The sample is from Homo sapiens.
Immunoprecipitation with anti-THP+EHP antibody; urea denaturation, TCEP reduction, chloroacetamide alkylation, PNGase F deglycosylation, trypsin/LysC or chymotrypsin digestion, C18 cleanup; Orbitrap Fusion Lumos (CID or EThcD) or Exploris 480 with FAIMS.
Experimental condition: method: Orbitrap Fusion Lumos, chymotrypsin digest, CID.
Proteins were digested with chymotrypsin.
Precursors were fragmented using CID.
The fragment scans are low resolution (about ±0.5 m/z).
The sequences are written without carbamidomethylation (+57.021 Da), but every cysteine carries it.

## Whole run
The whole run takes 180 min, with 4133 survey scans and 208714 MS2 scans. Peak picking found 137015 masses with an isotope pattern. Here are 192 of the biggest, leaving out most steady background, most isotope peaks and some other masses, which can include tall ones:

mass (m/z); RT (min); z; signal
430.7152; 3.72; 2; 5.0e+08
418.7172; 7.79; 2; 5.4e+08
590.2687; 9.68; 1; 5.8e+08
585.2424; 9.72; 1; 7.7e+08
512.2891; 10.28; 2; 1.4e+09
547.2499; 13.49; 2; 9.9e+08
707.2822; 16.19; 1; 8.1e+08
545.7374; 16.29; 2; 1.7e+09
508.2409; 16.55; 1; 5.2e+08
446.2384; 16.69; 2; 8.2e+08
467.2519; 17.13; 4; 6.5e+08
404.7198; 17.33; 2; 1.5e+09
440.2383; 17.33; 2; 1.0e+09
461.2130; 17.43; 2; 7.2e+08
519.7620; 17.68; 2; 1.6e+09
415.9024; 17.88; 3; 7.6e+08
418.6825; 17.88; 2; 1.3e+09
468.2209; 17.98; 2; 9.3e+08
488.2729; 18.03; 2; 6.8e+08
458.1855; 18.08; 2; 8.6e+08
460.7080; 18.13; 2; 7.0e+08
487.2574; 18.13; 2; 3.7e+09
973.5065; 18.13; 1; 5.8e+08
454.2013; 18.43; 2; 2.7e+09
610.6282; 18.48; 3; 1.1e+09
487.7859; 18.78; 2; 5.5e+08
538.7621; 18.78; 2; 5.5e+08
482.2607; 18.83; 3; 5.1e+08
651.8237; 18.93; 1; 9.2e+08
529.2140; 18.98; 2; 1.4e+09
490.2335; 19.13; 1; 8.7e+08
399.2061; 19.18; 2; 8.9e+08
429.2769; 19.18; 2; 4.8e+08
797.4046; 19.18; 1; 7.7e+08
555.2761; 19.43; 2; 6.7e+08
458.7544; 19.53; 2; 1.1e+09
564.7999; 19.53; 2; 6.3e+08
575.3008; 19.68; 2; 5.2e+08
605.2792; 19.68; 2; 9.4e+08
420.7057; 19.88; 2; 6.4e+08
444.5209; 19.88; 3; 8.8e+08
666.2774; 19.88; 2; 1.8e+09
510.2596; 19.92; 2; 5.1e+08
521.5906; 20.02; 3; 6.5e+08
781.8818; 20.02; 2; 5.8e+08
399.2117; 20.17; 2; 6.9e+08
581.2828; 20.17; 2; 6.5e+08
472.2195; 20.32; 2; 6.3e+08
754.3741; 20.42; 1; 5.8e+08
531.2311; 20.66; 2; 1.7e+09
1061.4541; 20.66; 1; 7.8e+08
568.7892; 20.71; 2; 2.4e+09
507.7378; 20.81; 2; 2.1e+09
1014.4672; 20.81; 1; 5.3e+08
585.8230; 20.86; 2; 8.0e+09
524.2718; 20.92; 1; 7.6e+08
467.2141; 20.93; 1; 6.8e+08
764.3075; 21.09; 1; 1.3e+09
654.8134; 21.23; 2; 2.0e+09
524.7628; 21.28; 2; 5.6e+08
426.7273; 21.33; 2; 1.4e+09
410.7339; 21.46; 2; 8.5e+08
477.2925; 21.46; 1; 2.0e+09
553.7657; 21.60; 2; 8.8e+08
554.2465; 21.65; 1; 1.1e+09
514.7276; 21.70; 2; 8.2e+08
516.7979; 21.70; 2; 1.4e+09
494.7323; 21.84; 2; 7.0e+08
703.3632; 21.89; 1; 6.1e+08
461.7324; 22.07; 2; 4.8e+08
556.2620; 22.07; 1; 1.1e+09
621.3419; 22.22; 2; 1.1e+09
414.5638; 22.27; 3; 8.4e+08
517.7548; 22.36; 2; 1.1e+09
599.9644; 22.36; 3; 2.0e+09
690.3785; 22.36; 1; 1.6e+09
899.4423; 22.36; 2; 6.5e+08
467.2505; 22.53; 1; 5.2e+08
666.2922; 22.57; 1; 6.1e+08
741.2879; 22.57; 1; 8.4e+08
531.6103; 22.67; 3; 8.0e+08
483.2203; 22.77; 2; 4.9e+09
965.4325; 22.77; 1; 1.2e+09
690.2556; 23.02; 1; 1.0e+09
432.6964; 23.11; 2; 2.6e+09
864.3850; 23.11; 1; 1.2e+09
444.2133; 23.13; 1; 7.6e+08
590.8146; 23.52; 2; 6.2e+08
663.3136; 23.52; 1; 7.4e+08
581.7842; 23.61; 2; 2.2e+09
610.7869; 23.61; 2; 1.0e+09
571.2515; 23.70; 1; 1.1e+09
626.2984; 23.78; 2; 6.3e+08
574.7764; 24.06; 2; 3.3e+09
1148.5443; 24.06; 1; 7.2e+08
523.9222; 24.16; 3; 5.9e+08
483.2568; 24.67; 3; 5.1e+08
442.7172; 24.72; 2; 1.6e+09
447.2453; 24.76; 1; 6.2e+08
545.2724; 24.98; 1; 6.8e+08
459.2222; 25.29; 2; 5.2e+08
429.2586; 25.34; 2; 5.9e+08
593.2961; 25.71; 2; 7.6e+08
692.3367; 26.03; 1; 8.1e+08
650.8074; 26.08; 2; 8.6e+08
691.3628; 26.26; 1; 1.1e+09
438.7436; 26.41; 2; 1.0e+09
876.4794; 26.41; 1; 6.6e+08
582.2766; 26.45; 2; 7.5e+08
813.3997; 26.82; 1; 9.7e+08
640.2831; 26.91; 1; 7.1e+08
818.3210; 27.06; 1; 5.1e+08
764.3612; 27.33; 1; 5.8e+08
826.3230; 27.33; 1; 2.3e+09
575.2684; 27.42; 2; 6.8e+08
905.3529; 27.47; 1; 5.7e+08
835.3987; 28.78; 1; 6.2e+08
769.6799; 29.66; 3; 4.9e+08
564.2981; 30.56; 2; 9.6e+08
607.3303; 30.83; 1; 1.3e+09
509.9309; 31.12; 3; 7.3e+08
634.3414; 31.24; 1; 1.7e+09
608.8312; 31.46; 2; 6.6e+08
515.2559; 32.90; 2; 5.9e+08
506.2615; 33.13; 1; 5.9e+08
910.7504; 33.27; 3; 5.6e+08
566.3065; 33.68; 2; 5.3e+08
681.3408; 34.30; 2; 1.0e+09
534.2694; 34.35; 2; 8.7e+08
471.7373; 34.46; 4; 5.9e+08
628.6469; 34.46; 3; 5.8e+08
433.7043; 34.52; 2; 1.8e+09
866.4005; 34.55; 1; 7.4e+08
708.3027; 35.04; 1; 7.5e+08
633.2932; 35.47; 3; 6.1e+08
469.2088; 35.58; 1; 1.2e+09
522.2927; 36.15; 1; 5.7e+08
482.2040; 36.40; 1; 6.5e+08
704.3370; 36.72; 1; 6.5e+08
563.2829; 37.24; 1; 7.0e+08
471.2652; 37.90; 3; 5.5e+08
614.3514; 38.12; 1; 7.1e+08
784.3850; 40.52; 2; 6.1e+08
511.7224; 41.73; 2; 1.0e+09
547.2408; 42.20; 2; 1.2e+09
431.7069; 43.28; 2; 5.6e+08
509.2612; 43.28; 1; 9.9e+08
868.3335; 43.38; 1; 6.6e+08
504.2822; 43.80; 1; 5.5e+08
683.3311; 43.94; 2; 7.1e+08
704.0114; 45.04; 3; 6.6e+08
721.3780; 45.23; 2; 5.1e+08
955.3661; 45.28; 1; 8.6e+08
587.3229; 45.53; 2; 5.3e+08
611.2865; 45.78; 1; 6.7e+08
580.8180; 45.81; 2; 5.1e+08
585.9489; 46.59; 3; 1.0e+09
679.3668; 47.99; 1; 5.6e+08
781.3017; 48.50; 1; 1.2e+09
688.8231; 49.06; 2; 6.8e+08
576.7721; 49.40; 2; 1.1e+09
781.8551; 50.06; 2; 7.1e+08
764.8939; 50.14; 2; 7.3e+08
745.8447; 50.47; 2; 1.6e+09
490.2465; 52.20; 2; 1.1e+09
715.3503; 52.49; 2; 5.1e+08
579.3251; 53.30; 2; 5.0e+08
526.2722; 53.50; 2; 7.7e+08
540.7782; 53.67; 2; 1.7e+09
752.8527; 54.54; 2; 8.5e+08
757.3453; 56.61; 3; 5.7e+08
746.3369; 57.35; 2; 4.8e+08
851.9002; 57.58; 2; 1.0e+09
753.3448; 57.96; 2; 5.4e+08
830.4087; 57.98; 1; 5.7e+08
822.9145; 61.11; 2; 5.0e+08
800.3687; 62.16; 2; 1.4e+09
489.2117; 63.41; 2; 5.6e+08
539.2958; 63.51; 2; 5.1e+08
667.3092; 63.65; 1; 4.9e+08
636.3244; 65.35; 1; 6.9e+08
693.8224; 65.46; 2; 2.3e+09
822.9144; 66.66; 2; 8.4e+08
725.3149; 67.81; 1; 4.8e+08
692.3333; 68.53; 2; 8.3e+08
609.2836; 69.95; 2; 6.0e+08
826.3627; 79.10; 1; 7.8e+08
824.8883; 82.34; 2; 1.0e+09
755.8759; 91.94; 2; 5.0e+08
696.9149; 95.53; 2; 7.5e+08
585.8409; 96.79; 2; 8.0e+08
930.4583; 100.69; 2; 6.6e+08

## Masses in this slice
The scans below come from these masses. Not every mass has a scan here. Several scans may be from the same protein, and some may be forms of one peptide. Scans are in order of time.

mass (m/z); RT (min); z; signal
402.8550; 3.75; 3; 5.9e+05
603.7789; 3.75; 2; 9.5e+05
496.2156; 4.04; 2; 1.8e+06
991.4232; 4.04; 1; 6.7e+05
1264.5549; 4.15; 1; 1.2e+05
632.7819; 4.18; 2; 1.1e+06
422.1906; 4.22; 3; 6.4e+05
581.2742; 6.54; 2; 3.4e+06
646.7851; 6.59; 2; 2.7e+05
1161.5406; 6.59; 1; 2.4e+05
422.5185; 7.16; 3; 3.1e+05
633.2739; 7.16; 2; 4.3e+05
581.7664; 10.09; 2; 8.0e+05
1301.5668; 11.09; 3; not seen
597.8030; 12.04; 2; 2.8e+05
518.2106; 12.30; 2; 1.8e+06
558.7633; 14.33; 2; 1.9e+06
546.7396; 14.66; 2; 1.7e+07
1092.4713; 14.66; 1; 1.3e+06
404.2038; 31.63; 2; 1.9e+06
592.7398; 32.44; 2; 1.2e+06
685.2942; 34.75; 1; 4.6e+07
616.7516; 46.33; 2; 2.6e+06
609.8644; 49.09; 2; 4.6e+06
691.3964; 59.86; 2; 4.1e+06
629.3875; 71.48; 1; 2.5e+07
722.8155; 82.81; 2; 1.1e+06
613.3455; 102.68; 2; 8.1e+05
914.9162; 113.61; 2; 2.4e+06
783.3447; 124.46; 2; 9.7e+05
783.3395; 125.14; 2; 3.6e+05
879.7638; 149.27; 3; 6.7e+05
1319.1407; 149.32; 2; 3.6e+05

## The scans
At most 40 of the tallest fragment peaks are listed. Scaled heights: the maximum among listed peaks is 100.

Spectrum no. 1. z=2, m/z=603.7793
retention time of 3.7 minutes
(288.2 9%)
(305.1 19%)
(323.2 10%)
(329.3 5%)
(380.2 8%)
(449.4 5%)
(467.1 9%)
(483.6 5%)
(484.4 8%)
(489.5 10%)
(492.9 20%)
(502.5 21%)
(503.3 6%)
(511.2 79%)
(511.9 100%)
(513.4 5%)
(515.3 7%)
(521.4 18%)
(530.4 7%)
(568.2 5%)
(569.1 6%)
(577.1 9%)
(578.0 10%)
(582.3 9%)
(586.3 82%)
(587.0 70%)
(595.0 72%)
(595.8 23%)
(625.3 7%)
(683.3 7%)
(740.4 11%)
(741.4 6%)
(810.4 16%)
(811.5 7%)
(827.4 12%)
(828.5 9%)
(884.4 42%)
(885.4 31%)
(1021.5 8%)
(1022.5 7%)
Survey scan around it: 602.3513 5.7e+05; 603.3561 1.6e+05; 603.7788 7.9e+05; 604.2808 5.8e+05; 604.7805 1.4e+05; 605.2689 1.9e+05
Peak annotations: {"305.1": "b3-H2O", "323.2": "b3", "380.2": "b4", "467.1": "b5", "492.9": "b11(2+)", "502.5": "y11-H2O(2+)", "511.2": "y11(2+)", "521.4": "b12(2+)", "582.3": "y6", "595.0": "p-H2O(2+)", "625.3": "b7", "683.3": "y7", "740.4": "y8", "741.4": "y8 iso1", "810.4": "b9", "811.5": "b9 iso1", "827.4": "y9", "884.4": "y10", "1021.5": "y11"}
Best hit: GQHGSGTGKSSGF
P(correct): 99%

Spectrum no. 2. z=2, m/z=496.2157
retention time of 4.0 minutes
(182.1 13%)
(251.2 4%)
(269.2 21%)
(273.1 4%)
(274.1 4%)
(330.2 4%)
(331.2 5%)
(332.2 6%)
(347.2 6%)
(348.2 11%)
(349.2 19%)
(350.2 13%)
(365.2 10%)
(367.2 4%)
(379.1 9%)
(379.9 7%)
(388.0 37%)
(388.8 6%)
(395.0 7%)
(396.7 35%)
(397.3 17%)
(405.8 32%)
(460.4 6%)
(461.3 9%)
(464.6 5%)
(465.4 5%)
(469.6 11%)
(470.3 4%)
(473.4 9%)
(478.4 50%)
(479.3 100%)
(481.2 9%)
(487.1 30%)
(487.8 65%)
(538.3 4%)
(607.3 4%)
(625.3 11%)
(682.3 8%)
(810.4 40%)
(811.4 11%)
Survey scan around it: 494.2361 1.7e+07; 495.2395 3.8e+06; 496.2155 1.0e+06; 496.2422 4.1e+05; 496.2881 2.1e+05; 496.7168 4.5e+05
Peak annotations: {"182.1": "y1", "349.2": "y3-H2O", "367.2": "y3", "405.8": "b9(2+)", "481.2": "b5", "487.1": "p-H2O(2+)", "538.3": "b6", "607.3": "b7-H2O", "625.3": "b7", "682.3": "b8", "810.4": "b9", "811.4": "b9 iso1"}
Best hit: GQHGTGSGQY
P(correct): 99%

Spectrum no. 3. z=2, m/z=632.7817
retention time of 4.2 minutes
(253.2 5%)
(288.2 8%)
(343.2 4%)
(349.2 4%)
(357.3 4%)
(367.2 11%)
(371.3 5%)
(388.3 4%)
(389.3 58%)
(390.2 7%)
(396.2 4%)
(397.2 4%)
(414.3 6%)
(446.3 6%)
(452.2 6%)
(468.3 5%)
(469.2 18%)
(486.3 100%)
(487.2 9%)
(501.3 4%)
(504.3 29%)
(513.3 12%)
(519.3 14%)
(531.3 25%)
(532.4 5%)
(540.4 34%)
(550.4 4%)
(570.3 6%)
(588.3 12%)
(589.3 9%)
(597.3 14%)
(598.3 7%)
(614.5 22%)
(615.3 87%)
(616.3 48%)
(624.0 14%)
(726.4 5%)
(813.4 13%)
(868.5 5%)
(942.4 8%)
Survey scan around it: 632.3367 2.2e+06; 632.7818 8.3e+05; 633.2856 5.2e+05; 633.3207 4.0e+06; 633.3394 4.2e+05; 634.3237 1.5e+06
Peak annotations: {"397.2": "y4", "452.2": "b4", "531.3": "y11-H2O(2+)", "540.4": "y11(2+)", "624.0": "p-H2O(2+)", "726.4": "y8", "813.4": "y9", "868.5": "b9", "942.4": "y10"}
Best hit: GQHESGSGKSSGF
P(correct): 99%

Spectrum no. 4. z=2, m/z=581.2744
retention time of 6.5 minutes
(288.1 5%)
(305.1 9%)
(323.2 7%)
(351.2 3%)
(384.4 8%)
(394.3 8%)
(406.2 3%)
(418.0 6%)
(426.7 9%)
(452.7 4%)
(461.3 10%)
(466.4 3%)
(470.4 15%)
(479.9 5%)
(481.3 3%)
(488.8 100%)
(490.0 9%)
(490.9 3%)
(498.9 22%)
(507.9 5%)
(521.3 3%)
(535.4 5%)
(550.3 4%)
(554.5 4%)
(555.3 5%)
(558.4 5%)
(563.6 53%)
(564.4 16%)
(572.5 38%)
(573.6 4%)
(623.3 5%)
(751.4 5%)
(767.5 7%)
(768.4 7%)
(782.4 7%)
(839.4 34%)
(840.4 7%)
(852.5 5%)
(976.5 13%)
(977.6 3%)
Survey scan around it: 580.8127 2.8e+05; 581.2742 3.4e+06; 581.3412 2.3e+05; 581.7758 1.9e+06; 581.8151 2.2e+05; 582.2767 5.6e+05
Peak annotations: {"305.1": "b3-H2O", "323.2": "b3", "426.7": "b8(2+)", "461.3": "b9-H2O(2+)", "470.4": "b9(2+)", "488.8": "y9(2+)", "498.9": "b10(2+)", "521.3": "y5-H2O", "572.5": "p-H2O(2+)", "623.3": "b6", "751.4": "b7", "782.4": "y7", "839.4": "y8", "840.4": "y8 iso1", "852.5": "b8", "976.5": "y9", "977.6": "y9 iso1"}
Best hit: GQHGSRQTSGF
P(correct): 99%

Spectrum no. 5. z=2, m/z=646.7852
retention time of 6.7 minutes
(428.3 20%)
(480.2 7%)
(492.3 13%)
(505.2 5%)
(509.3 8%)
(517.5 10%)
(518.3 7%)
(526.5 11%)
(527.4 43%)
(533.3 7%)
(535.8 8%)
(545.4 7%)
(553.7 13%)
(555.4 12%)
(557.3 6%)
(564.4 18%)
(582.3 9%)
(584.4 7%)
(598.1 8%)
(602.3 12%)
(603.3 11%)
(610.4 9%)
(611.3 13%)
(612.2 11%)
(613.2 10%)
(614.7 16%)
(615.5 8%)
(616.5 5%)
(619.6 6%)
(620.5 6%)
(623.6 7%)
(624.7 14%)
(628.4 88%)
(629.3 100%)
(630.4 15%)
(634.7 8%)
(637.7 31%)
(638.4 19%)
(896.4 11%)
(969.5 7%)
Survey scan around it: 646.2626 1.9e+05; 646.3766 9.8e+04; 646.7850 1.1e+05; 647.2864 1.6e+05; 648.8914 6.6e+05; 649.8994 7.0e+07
Peak annotations: {"480.2": "b4", "564.4": "b12(2+) or y6-H2O", "582.3": "y6", "637.7": "p-H2O(2+)", "896.4": "b9", "969.5": "y10"}
Best hit: GQ(deam)HRSGSGQSSGF
P(correct): 95%

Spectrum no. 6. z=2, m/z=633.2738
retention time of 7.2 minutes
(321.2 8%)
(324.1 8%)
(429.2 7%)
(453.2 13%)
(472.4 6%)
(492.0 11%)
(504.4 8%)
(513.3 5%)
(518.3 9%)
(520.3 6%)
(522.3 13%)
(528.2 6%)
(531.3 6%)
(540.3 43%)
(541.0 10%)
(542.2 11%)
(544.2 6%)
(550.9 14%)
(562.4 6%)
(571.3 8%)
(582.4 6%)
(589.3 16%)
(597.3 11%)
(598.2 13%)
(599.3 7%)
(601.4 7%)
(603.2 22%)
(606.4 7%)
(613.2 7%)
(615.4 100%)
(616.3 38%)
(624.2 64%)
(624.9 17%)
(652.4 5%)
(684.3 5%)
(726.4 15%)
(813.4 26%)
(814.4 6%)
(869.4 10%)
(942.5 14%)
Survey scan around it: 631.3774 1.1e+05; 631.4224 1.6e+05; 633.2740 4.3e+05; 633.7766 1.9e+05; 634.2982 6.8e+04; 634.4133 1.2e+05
Against scan 3, this peptide measures about 0.98 Da heavier. Shared peaks include that scan's y8, y9 and y10.
Peak annotations: {"324.1": "b3", "453.2": "b4", "522.3": "b11(2+) or b5-H2O", "531.3": "y11-H2O(2+)", "540.3": "b5", "550.9": "b12(2+)", "582.4": "y6", "597.3": "b6", "624.2": "p-H2O(2+)", "652.4": "y7-NH3", "684.3": "b7", "726.4": "y8", "813.4": "y9", "814.4": "y9 iso1", "869.4": "b9", "942.5": "y10"}
Best hit: GQ(deam)HESGSGKSSGF
P(correct): 90%

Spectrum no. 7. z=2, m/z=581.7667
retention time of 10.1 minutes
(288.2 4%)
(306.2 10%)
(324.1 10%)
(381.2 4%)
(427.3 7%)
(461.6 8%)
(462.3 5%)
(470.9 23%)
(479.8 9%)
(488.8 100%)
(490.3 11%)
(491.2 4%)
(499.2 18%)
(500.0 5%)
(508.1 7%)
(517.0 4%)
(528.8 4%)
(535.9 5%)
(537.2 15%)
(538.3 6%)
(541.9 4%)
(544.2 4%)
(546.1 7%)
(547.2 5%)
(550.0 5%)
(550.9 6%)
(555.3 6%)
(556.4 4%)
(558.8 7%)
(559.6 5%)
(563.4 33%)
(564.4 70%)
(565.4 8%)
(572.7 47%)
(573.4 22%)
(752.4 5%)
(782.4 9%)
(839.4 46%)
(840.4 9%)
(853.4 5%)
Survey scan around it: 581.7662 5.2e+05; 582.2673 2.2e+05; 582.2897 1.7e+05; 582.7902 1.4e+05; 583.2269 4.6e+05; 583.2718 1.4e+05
Compared with scan 4, this peptide measures about 0.98 Da heavier. Shared peaks include that scan's b9(2+), b10(2+), y7, y8 and y9(2+).
Peak annotations: {"306.2": "b3-H2O", "324.1": "b3", "381.2": "b4", "470.9": "b9(2+)", "479.8": "y9-H2O(2+)", "488.8": "y9(2+)", "499.2": "b10(2+)", "572.7": "p-H2O(2+)", "752.4": "b7", "782.4": "y7", "839.4": "y8", "840.4": "y8 iso1", "853.4": "b8"}
Best hit: GQ(deam)HGSRQTSGF
P(correct): 95%

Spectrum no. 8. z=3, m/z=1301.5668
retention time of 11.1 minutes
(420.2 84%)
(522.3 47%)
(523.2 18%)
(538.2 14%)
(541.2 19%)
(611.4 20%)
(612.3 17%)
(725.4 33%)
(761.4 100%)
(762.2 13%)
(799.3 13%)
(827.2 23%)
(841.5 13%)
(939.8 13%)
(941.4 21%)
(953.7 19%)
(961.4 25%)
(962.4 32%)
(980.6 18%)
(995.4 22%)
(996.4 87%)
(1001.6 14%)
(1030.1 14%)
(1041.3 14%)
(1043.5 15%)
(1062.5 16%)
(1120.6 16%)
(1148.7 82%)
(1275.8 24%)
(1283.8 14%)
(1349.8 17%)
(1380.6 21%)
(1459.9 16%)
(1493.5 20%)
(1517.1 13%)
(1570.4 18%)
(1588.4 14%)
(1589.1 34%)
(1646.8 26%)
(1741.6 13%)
Peak annotations: {"522.3": "b5-NH3", "523.2": "b5-NH3 iso1", "611.4": "b11(2+)", "725.4": "y7-H2O", "953.7": "y19(2+)", "995.4": "b29(3+)", "1041.3": "b20(2+)", "1148.7": "b22(2+)", "1459.9": "y14", "1570.4": "b31-H2O(2+)"}
Best hit: GQHESRSHQSSYGQHGSGSSQSSGYGQHGSSSGQTFGF via the M+3 peak
P(correct): 55%

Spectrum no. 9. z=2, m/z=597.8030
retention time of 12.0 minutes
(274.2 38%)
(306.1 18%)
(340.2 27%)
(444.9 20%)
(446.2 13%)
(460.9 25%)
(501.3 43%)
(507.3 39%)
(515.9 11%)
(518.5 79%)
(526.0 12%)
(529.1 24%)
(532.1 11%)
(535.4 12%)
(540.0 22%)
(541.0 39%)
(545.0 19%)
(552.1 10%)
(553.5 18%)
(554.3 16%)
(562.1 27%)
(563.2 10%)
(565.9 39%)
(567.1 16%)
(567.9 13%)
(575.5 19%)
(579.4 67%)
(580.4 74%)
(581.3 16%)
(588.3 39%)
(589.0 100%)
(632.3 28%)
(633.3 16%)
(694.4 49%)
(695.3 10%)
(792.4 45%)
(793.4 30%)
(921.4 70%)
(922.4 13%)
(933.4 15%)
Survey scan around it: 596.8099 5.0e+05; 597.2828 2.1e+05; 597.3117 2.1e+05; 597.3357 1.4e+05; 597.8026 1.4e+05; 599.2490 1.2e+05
Peak annotations: {"460.9": "y9(2+)", "589.0": "p-H2O(2+)", "632.3": "y6-NH3", "933.4": "b9"}
Best hit: HHGLTTQTGSR
P(correct): 70%
Competing matches: CLKVLTMSGW 5%

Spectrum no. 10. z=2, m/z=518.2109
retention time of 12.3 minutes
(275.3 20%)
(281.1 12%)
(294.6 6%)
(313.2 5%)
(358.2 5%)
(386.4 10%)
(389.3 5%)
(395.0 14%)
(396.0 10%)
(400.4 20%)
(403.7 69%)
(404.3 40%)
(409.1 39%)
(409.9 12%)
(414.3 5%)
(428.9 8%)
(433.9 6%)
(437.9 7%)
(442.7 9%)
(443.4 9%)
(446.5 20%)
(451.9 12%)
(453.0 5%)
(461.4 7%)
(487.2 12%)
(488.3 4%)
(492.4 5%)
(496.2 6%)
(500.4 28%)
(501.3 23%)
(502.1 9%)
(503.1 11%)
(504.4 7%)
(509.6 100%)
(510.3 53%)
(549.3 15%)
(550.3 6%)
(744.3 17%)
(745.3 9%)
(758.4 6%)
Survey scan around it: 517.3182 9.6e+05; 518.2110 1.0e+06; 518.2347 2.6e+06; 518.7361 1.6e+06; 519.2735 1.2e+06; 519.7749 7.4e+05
Peak annotations: {"509.6": "p-H2O(2+)", "744.3": "y8", "745.3": "y8 iso1", "758.4": "b8"}
Best hit: SGFGQHGSGSD
P(correct): 60%

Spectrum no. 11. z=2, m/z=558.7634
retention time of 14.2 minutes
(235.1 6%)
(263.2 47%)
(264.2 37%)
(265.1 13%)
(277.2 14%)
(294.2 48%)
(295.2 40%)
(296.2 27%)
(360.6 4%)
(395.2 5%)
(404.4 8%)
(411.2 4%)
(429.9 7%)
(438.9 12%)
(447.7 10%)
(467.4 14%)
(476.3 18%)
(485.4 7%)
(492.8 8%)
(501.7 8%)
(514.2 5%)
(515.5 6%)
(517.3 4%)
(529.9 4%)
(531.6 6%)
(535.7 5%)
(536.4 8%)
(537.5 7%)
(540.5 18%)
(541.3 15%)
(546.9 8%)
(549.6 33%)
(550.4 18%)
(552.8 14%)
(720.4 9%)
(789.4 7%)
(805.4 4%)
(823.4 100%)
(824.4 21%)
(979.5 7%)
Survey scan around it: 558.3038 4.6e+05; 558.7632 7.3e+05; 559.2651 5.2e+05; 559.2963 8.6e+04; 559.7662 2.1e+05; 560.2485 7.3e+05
Peak annotations: {"277.2": "b2-NH3", "294.2": "b2", "404.4": "b8(2+)", "447.7": "b9(2+)", "476.3": "b10(2+)", "517.3": "b5-H2O", "549.6": "p-H2O(2+)", "720.4": "b7", "789.4": "b8-H2O", "805.4": "y9-H2O", "823.4": "y9", "824.4": "y9 iso1", "979.5": "y10"}
Best hit: HRPGSGQSSGF
P(correct): 99%

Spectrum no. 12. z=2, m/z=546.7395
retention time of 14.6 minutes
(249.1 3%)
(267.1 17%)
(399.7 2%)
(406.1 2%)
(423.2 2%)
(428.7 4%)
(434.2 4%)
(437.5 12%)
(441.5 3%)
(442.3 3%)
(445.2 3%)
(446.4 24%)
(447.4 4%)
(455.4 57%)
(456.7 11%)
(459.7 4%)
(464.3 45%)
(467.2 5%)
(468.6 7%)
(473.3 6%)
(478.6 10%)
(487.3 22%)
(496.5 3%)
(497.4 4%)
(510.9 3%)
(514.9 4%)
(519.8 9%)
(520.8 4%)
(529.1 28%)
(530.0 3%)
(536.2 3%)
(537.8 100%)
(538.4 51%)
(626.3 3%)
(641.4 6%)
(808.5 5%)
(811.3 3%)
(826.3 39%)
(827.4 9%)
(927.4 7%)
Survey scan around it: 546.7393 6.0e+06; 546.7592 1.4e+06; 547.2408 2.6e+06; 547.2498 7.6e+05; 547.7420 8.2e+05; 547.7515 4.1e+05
Peak annotations: {"249.1": "y2-H2O", "267.1": "y2", "434.2": "y4-H2O", "455.4": "b10-H2O(2+)", "464.3": "b10(2+)", "467.2": "b5", "536.2": "b6-H2O", "537.8": "p-H2O(2+)", "626.3": "y6", "641.4": "b7", "808.5": "b9-H2O", "826.3": "b9", "827.4": "b9 iso1", "927.4": "b10"}
Best hit: GQHGSSSGQTF
P(correct): 90%

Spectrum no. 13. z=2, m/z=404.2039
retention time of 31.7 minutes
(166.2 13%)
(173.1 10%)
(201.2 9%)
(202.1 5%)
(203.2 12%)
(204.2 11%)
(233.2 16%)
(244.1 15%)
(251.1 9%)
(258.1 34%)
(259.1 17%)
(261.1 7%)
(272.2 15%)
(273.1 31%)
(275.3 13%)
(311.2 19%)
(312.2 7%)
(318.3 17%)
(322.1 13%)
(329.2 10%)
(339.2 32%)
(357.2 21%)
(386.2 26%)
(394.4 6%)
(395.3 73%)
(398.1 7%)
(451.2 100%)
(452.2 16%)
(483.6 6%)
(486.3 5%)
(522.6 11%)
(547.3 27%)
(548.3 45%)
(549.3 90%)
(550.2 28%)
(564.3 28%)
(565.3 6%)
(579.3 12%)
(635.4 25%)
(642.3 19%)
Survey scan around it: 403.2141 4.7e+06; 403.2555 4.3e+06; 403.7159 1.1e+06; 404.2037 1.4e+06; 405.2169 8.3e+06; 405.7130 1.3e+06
Peak annotations: {"166.2": "y1", "173.1": "b2", "244.1": "b3", "318.3": "y5(2+)", "322.1": "y2", "329.2": "a4", "339.2": "b4-H2O", "357.2": "b4", "395.3": "p-H2O(2+)", "451.2": "y3", "452.2": "y3 iso1", "486.3": "b5", "547.3": "y4-NH3", "564.3": "y4", "565.3": "y4 iso1", "635.4": "y5", "642.3": "b6"}
Best hit: GDALERF
P(correct): 99%

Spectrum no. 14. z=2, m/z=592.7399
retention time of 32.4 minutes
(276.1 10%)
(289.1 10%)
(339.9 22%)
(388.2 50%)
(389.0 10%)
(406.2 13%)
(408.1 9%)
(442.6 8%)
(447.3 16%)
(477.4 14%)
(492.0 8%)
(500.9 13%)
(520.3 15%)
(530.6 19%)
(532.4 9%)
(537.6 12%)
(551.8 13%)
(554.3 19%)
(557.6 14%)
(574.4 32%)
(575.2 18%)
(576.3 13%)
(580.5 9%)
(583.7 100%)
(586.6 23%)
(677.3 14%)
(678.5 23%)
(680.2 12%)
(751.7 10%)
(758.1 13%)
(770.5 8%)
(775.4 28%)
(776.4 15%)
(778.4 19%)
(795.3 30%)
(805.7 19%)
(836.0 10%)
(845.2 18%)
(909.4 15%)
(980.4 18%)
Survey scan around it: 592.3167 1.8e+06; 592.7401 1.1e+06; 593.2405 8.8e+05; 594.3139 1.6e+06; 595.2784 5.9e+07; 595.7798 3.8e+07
Peak annotations: {"276.1": "b2", "447.3": "y4", "576.3": "y5", "583.7": "p-H2O(2+)", "677.3": "y6", "778.4": "y7", "795.3": "b7", "909.4": "y8", "980.4": "b9"}
Best hit: CDMTTEGGKW
P(correct): 99%

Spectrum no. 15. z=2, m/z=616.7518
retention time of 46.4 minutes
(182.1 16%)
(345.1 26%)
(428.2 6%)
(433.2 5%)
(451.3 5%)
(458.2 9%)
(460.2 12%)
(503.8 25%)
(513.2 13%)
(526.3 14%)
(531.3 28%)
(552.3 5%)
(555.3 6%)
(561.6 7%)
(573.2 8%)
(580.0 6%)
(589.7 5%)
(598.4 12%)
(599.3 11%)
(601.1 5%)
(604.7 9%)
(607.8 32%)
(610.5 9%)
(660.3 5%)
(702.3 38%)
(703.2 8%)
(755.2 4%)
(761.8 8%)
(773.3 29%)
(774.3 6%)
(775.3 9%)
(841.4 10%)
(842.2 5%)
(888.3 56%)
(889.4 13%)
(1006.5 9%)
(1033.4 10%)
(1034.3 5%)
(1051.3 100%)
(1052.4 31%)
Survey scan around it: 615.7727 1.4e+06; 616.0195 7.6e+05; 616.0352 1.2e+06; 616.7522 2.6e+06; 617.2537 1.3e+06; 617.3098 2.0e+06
Peak annotations: {"182.1": "y1", "345.1": "y2", "458.2": "b4", "460.2": "y3", "513.2": "y4-H2O", "531.3": "y4", "555.3": "b5-H2O", "573.2": "b5", "607.8": "p-H2O(2+)", "660.3": "y5", "702.3": "b6", "703.2": "b6 iso1", "755.2": "b7-H2O", "773.3": "b7", "774.3": "b7 iso1", "775.3": "y6", "888.3": "b8", "889.4": "b8 iso1", "1033.4": "b9-H2O", "1051.3": "b9", "1052.4": "b9 iso1"}
Best hit: LQSEDEADYY
P(correct): 99%

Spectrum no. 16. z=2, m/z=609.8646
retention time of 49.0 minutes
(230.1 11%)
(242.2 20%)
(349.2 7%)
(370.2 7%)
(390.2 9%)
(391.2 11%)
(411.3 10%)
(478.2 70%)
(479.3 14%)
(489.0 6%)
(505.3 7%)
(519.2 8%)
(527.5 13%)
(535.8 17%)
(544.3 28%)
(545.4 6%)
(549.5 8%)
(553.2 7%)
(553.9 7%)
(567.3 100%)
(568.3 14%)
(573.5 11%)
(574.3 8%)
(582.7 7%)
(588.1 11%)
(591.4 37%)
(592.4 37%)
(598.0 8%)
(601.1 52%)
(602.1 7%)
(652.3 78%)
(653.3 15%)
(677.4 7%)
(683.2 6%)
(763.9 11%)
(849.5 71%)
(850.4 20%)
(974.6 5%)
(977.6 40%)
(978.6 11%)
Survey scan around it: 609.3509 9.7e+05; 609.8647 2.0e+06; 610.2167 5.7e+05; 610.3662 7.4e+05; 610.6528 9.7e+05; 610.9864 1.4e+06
Peak annotations: {"242.2": "b2", "370.2": "b3", "553.2": "y10(2+)", "567.3": "y5", "568.3": "y5 iso1", "601.1": "p-H2O(2+)", "652.3": "b6", "653.3": "b6 iso1", "677.4": "y6-H2O", "849.5": "y8", "850.4": "y8 iso1", "974.6": "b9", "977.6": "y9", "978.6": "y9 iso1"}
Best hit: LQKPGQPPQLL
P(correct): 98%

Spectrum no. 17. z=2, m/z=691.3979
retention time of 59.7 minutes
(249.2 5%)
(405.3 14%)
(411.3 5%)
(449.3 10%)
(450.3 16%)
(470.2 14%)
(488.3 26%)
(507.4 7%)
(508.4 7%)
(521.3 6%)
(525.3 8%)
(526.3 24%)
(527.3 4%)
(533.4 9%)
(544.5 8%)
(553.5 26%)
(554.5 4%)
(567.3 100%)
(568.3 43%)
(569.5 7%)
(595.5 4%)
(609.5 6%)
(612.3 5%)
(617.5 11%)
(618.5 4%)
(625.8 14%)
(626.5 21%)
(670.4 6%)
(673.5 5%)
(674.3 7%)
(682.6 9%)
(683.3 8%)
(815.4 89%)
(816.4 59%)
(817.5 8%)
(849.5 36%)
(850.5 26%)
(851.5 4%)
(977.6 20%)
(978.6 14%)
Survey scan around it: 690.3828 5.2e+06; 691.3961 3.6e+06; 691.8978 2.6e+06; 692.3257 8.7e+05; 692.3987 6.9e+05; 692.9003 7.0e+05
Relative to scan 16, the neutral mass is about 163.07 Da heavier. The peaks in common include that scan's y5, y8, y9 and y10(2+). Shifted by that mass: that scan's b2 to 405.3 (b3 here), b3 to 533.4 (b4 here), b6 to 815.4 (b7 here).
Peak annotations: {"249.2": "a2", "405.3": "b3", "470.2": "y4", "533.4": "b4", "553.5": "y10(2+)", "567.3": "y5", "568.3": "y5 iso1", "612.3": "b5-H2O", "625.8": "b11(2+)", "670.4": "b6-NH3", "682.6": "p-H2O(2+)", "815.4": "b7", "816.4": "b7 iso1", "849.5": "y8", "977.6": "y9", "978.6": "y9 iso1"}
Best hit: YLQKPGQPPQLL
P(correct): 99%

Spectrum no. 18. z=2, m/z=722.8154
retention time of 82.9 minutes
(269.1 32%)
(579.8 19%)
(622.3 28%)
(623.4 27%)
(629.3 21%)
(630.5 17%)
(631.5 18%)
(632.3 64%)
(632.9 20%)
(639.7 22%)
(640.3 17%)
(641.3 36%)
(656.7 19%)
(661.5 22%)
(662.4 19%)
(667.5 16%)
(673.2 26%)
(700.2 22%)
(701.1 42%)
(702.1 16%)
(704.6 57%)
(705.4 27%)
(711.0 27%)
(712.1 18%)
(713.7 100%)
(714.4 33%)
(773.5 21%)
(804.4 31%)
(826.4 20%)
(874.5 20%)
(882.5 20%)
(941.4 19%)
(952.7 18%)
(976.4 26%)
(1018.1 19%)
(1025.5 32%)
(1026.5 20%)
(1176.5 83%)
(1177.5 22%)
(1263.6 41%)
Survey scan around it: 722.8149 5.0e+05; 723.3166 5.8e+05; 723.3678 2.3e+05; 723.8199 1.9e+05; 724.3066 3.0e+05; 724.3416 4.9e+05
Peak annotations: {"269.1": "y2", "641.3": "y6", "713.7": "p-H2O(2+)", "804.4": "b9", "826.4": "y9", "941.4": "y10", "976.4": "b11", "1176.5": "b13", "1177.5": "b13 iso1", "1263.6": "b14"}
Best hit: VAGFEDGGAGDSLSY
P(correct): 99%

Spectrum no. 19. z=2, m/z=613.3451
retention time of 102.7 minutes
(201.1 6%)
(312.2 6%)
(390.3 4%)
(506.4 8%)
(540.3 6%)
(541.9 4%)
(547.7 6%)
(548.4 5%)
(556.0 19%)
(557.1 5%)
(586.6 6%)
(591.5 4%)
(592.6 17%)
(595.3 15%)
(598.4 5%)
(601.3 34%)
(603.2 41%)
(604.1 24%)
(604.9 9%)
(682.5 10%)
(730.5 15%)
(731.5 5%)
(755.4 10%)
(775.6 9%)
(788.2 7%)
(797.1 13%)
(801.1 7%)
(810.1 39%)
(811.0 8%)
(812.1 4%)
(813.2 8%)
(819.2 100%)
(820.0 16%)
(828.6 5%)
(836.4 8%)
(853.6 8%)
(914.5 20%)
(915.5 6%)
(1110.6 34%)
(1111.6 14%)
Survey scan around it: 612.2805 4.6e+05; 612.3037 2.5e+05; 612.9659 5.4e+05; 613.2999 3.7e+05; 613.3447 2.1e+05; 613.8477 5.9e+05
Peak annotations: {"312.2": "y3", "390.3": "b3", "595.3": "y6", "836.4": "y9", "914.5": "b9", "915.5": "b9 iso1", "1110.6": "b11", "1111.6": "b11 iso1"}
Best hit: LIYPSGPSVPVP
P(correct): 90%

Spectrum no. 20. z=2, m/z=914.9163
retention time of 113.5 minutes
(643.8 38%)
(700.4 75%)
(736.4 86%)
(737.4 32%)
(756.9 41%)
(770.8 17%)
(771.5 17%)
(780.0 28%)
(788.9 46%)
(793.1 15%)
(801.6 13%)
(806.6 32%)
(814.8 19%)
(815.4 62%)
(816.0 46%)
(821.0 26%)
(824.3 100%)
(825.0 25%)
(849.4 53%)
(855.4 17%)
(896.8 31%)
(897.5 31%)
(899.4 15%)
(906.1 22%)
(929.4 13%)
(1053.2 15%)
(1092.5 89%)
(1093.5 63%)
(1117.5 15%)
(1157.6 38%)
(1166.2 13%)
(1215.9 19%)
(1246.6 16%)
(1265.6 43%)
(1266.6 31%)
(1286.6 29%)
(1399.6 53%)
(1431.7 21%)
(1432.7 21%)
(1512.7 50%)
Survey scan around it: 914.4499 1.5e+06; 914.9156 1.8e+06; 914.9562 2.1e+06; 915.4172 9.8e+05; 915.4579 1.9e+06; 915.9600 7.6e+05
Peak annotations: {"788.9": "b13(2+)", "855.4": "b7", "906.1": "p-H2O(2+)", "1117.5": "b9", "1246.6": "b10"}
Best hit: ELRVDLEDFEN(deam)NTAY
P(correct): 30%
Competing matches: ELRVDLEDFENN(deam)TAY 20%

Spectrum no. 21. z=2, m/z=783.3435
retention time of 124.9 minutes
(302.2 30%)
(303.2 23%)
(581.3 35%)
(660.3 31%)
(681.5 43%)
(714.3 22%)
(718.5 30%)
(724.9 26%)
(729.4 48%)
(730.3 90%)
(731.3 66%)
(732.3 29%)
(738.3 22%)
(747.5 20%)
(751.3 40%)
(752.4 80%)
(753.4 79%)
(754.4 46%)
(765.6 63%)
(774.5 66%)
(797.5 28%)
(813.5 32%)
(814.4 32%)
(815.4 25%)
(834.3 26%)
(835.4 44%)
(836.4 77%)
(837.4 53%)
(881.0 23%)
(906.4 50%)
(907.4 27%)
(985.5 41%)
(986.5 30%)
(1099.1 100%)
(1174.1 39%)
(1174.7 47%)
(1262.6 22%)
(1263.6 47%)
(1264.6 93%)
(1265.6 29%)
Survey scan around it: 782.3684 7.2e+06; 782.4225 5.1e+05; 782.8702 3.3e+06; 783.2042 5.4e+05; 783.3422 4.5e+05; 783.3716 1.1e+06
Peak annotations: {"302.2": "b4-NH3", "660.3": "y9", "714.3": "b7-H2O", "747.5": "y10", "774.5": "p-H2O(2+)", "834.3": "y11", "906.4": "b9", "907.4": "b9 iso1", "1263.6": "b14"}
Best hit: SSGSYYSSSSGGVGLGGG
P(correct): 25%

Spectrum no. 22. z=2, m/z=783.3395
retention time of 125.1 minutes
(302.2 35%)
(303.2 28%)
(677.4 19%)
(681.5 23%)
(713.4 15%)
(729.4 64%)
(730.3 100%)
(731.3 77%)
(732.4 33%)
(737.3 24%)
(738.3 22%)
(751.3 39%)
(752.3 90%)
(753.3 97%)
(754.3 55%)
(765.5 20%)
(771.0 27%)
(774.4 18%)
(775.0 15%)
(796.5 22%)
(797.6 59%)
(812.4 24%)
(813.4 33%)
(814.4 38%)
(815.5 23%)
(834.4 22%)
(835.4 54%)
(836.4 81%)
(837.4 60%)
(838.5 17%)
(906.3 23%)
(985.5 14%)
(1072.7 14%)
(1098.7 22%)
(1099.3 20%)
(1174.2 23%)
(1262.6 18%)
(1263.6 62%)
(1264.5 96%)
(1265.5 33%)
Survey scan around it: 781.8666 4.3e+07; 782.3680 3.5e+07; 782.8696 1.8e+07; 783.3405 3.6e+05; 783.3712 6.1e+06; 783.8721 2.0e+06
Peak annotations: none made
Best hit: no confident match

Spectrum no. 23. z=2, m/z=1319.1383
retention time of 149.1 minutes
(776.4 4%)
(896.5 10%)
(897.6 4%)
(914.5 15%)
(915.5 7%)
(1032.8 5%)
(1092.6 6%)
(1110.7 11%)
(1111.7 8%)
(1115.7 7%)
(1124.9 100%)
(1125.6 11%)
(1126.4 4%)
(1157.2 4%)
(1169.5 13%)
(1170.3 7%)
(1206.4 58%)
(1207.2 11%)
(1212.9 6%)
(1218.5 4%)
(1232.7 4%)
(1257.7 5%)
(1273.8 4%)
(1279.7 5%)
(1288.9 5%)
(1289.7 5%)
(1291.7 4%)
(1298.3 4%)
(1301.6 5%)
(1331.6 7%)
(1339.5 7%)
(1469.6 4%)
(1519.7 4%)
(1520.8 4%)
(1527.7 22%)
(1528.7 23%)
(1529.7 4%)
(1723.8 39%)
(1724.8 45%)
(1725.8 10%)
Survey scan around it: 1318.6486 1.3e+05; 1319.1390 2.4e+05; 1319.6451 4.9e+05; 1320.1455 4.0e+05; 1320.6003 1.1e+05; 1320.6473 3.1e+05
Relative to scan 19, this peptide measures about 1411.59 Da heavier. The peaks in common include that scan's b9 and b11. Shifted by that mass: that scan's y3 to 1723.8 (y15 here).
Peak annotations: {"896.5": "b9-H2O", "897.6": "b9-H2O iso1", "914.5": "b9", "915.5": "b9 iso1", "1092.6": "b11-H2O", "1110.7": "b11", "1111.7": "b11 iso1", "1124.9": "y21(2+)", "1206.4": "y22(2+)", "1288.9": "b13-H2O", "1289.7": "b13-NH3", "1331.6": "y11", "1527.7": "y13", "1528.7": "y13 iso1", "1723.8": "y15", "1724.8": "y15 iso1"}
Best hit: LIYPSGPSVPVPVFCDMTTEGGKW
P(correct): 90%

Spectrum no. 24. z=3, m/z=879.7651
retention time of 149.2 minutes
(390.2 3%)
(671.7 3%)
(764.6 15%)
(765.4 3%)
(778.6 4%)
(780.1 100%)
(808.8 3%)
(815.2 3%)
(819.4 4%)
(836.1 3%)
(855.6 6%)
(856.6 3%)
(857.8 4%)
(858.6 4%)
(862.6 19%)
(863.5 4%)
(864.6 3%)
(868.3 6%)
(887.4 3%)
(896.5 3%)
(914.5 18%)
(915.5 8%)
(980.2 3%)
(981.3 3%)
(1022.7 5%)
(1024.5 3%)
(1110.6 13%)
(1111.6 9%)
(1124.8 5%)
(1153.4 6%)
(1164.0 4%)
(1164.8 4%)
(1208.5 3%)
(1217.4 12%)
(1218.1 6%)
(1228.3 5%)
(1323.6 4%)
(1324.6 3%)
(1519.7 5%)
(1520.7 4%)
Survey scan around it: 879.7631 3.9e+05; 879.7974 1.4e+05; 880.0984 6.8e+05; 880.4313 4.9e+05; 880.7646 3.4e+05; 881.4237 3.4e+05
Peak annotations: {"764.6": "y13(2+)", "862.6": "y15(2+)", "896.5": "b9-H2O", "914.5": "b9", "915.5": "b9 iso1", "1022.7": "b19-H2O(2+)", "1024.5": "y9", "1110.6": "b11", "1111.6": "b11 iso1", "1217.4": "b23(2+)"}
Best hit: LIYPSGPSVPVPVFCDMTTEGGKW
P(correct): 90%

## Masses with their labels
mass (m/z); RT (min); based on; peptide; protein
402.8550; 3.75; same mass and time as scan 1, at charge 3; GQHGSGTGKSSGF; FLG2, a contaminant
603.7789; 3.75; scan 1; GQHGSGTGKSSGF; FLG2, a contaminant
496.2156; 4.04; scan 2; GQHGTGSGQY; FLG2, a contaminant
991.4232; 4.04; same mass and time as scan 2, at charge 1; GQHGTGSGQY; FLG2, a contaminant
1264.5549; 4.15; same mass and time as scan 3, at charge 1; GQHESGSGKSSGF; FLG2, a contaminant
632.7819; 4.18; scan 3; GQHESGSGKSSGF; FLG2, a contaminant
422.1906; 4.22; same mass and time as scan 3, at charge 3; GQHESGSGKSSGF; FLG2, a contaminant
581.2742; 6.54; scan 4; GQHGSRQTSGF; FLG2, a contaminant
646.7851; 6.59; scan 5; GQ(deam)HRSGSGQSSGF; FLG2, a contaminant
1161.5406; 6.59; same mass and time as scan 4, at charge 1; GQHGSRQTSGF; FLG2, a contaminant
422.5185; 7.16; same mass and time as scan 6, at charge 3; GQ(deam)HESGSGKSSGF; FLG2, a contaminant
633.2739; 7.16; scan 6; GQ(deam)HESGSGKSSGF; FLG2, a contaminant
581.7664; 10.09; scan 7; GQ(deam)HGSRQTSGF; FLG2, a contaminant
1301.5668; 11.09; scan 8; GQHESRSHQSSYGQHGSGSSQSSGYGQHGSSSGQTFGF via the M+3 peak (uncertain); FLG2, a contaminant, if the peptide is right
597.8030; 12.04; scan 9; HHGLTTQTGSR (uncertain); FLG2, a contaminant, if the peptide is right
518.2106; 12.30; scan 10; SGFGQHGSGSD (uncertain); FLG2, a contaminant, if the peptide is right
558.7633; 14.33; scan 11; HRPGSGQSSGF; FLG2, a contaminant
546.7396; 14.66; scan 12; GQHGSSSGQTF; FLG2, a contaminant
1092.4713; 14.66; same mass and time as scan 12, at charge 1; GQHGSSSGQTF; FLG2, a contaminant
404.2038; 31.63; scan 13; GDALERF; MFAP4
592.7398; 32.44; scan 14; CDMTTEGGKW; MFAP4
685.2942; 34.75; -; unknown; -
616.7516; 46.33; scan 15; LQSEDEADYY; IGLV1-44 (or a close relative)
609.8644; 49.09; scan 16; LQKPGQPPQLL; IGKV2D-29
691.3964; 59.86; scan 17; YLQKPGQPPQLL; IGKV2D-29
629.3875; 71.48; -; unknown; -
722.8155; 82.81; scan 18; VAGFEDGGAGDSLSY; MFAP4
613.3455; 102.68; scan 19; LIYPSGPSVPVP; MFAP4
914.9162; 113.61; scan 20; ELRVDLEDFEN(deam)NTAY (only a guess); MFAP4, if the peptide is right
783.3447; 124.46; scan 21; SSGSYYSSSSGGVGLGGG (only a guess); -
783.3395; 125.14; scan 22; unknown; -
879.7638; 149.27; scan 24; LIYPSGPSVPVPVFCDMTTEGGKW; MFAP4
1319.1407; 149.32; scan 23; LIYPSGPSVPVPVFCDMTTEGGKW; MFAP4

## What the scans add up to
- Scans 1, 2, 3, 4, 5, 6, 7, 11 and 12: 7 peptides of Filaggrin-2 (FLG2, Q5D862), a common contaminant. These scans cover residues 632-642, 898-907, 936-946, 949-961, 975-987, 1105-1115 and 1129-1141 of its 2391 residues. Scans 8, 9 and 10 may belong here too.
- Scans 13, 14, 18, 19, 23 and 24: 5 peptides of Microfibril-associated glycoprotein 4 (MFAP4, P55083). These scans cover residues 27-33, 56-79 and 165-179 of its 255 residues. Scan 20 may belong here too.
- Scans 16 and 17: 2 peptides of Immunoglobulin kappa variable 2D-29 (IGKV2D-29, A0A075B6S2). These scans cover residues 61-72 of its 120 residues.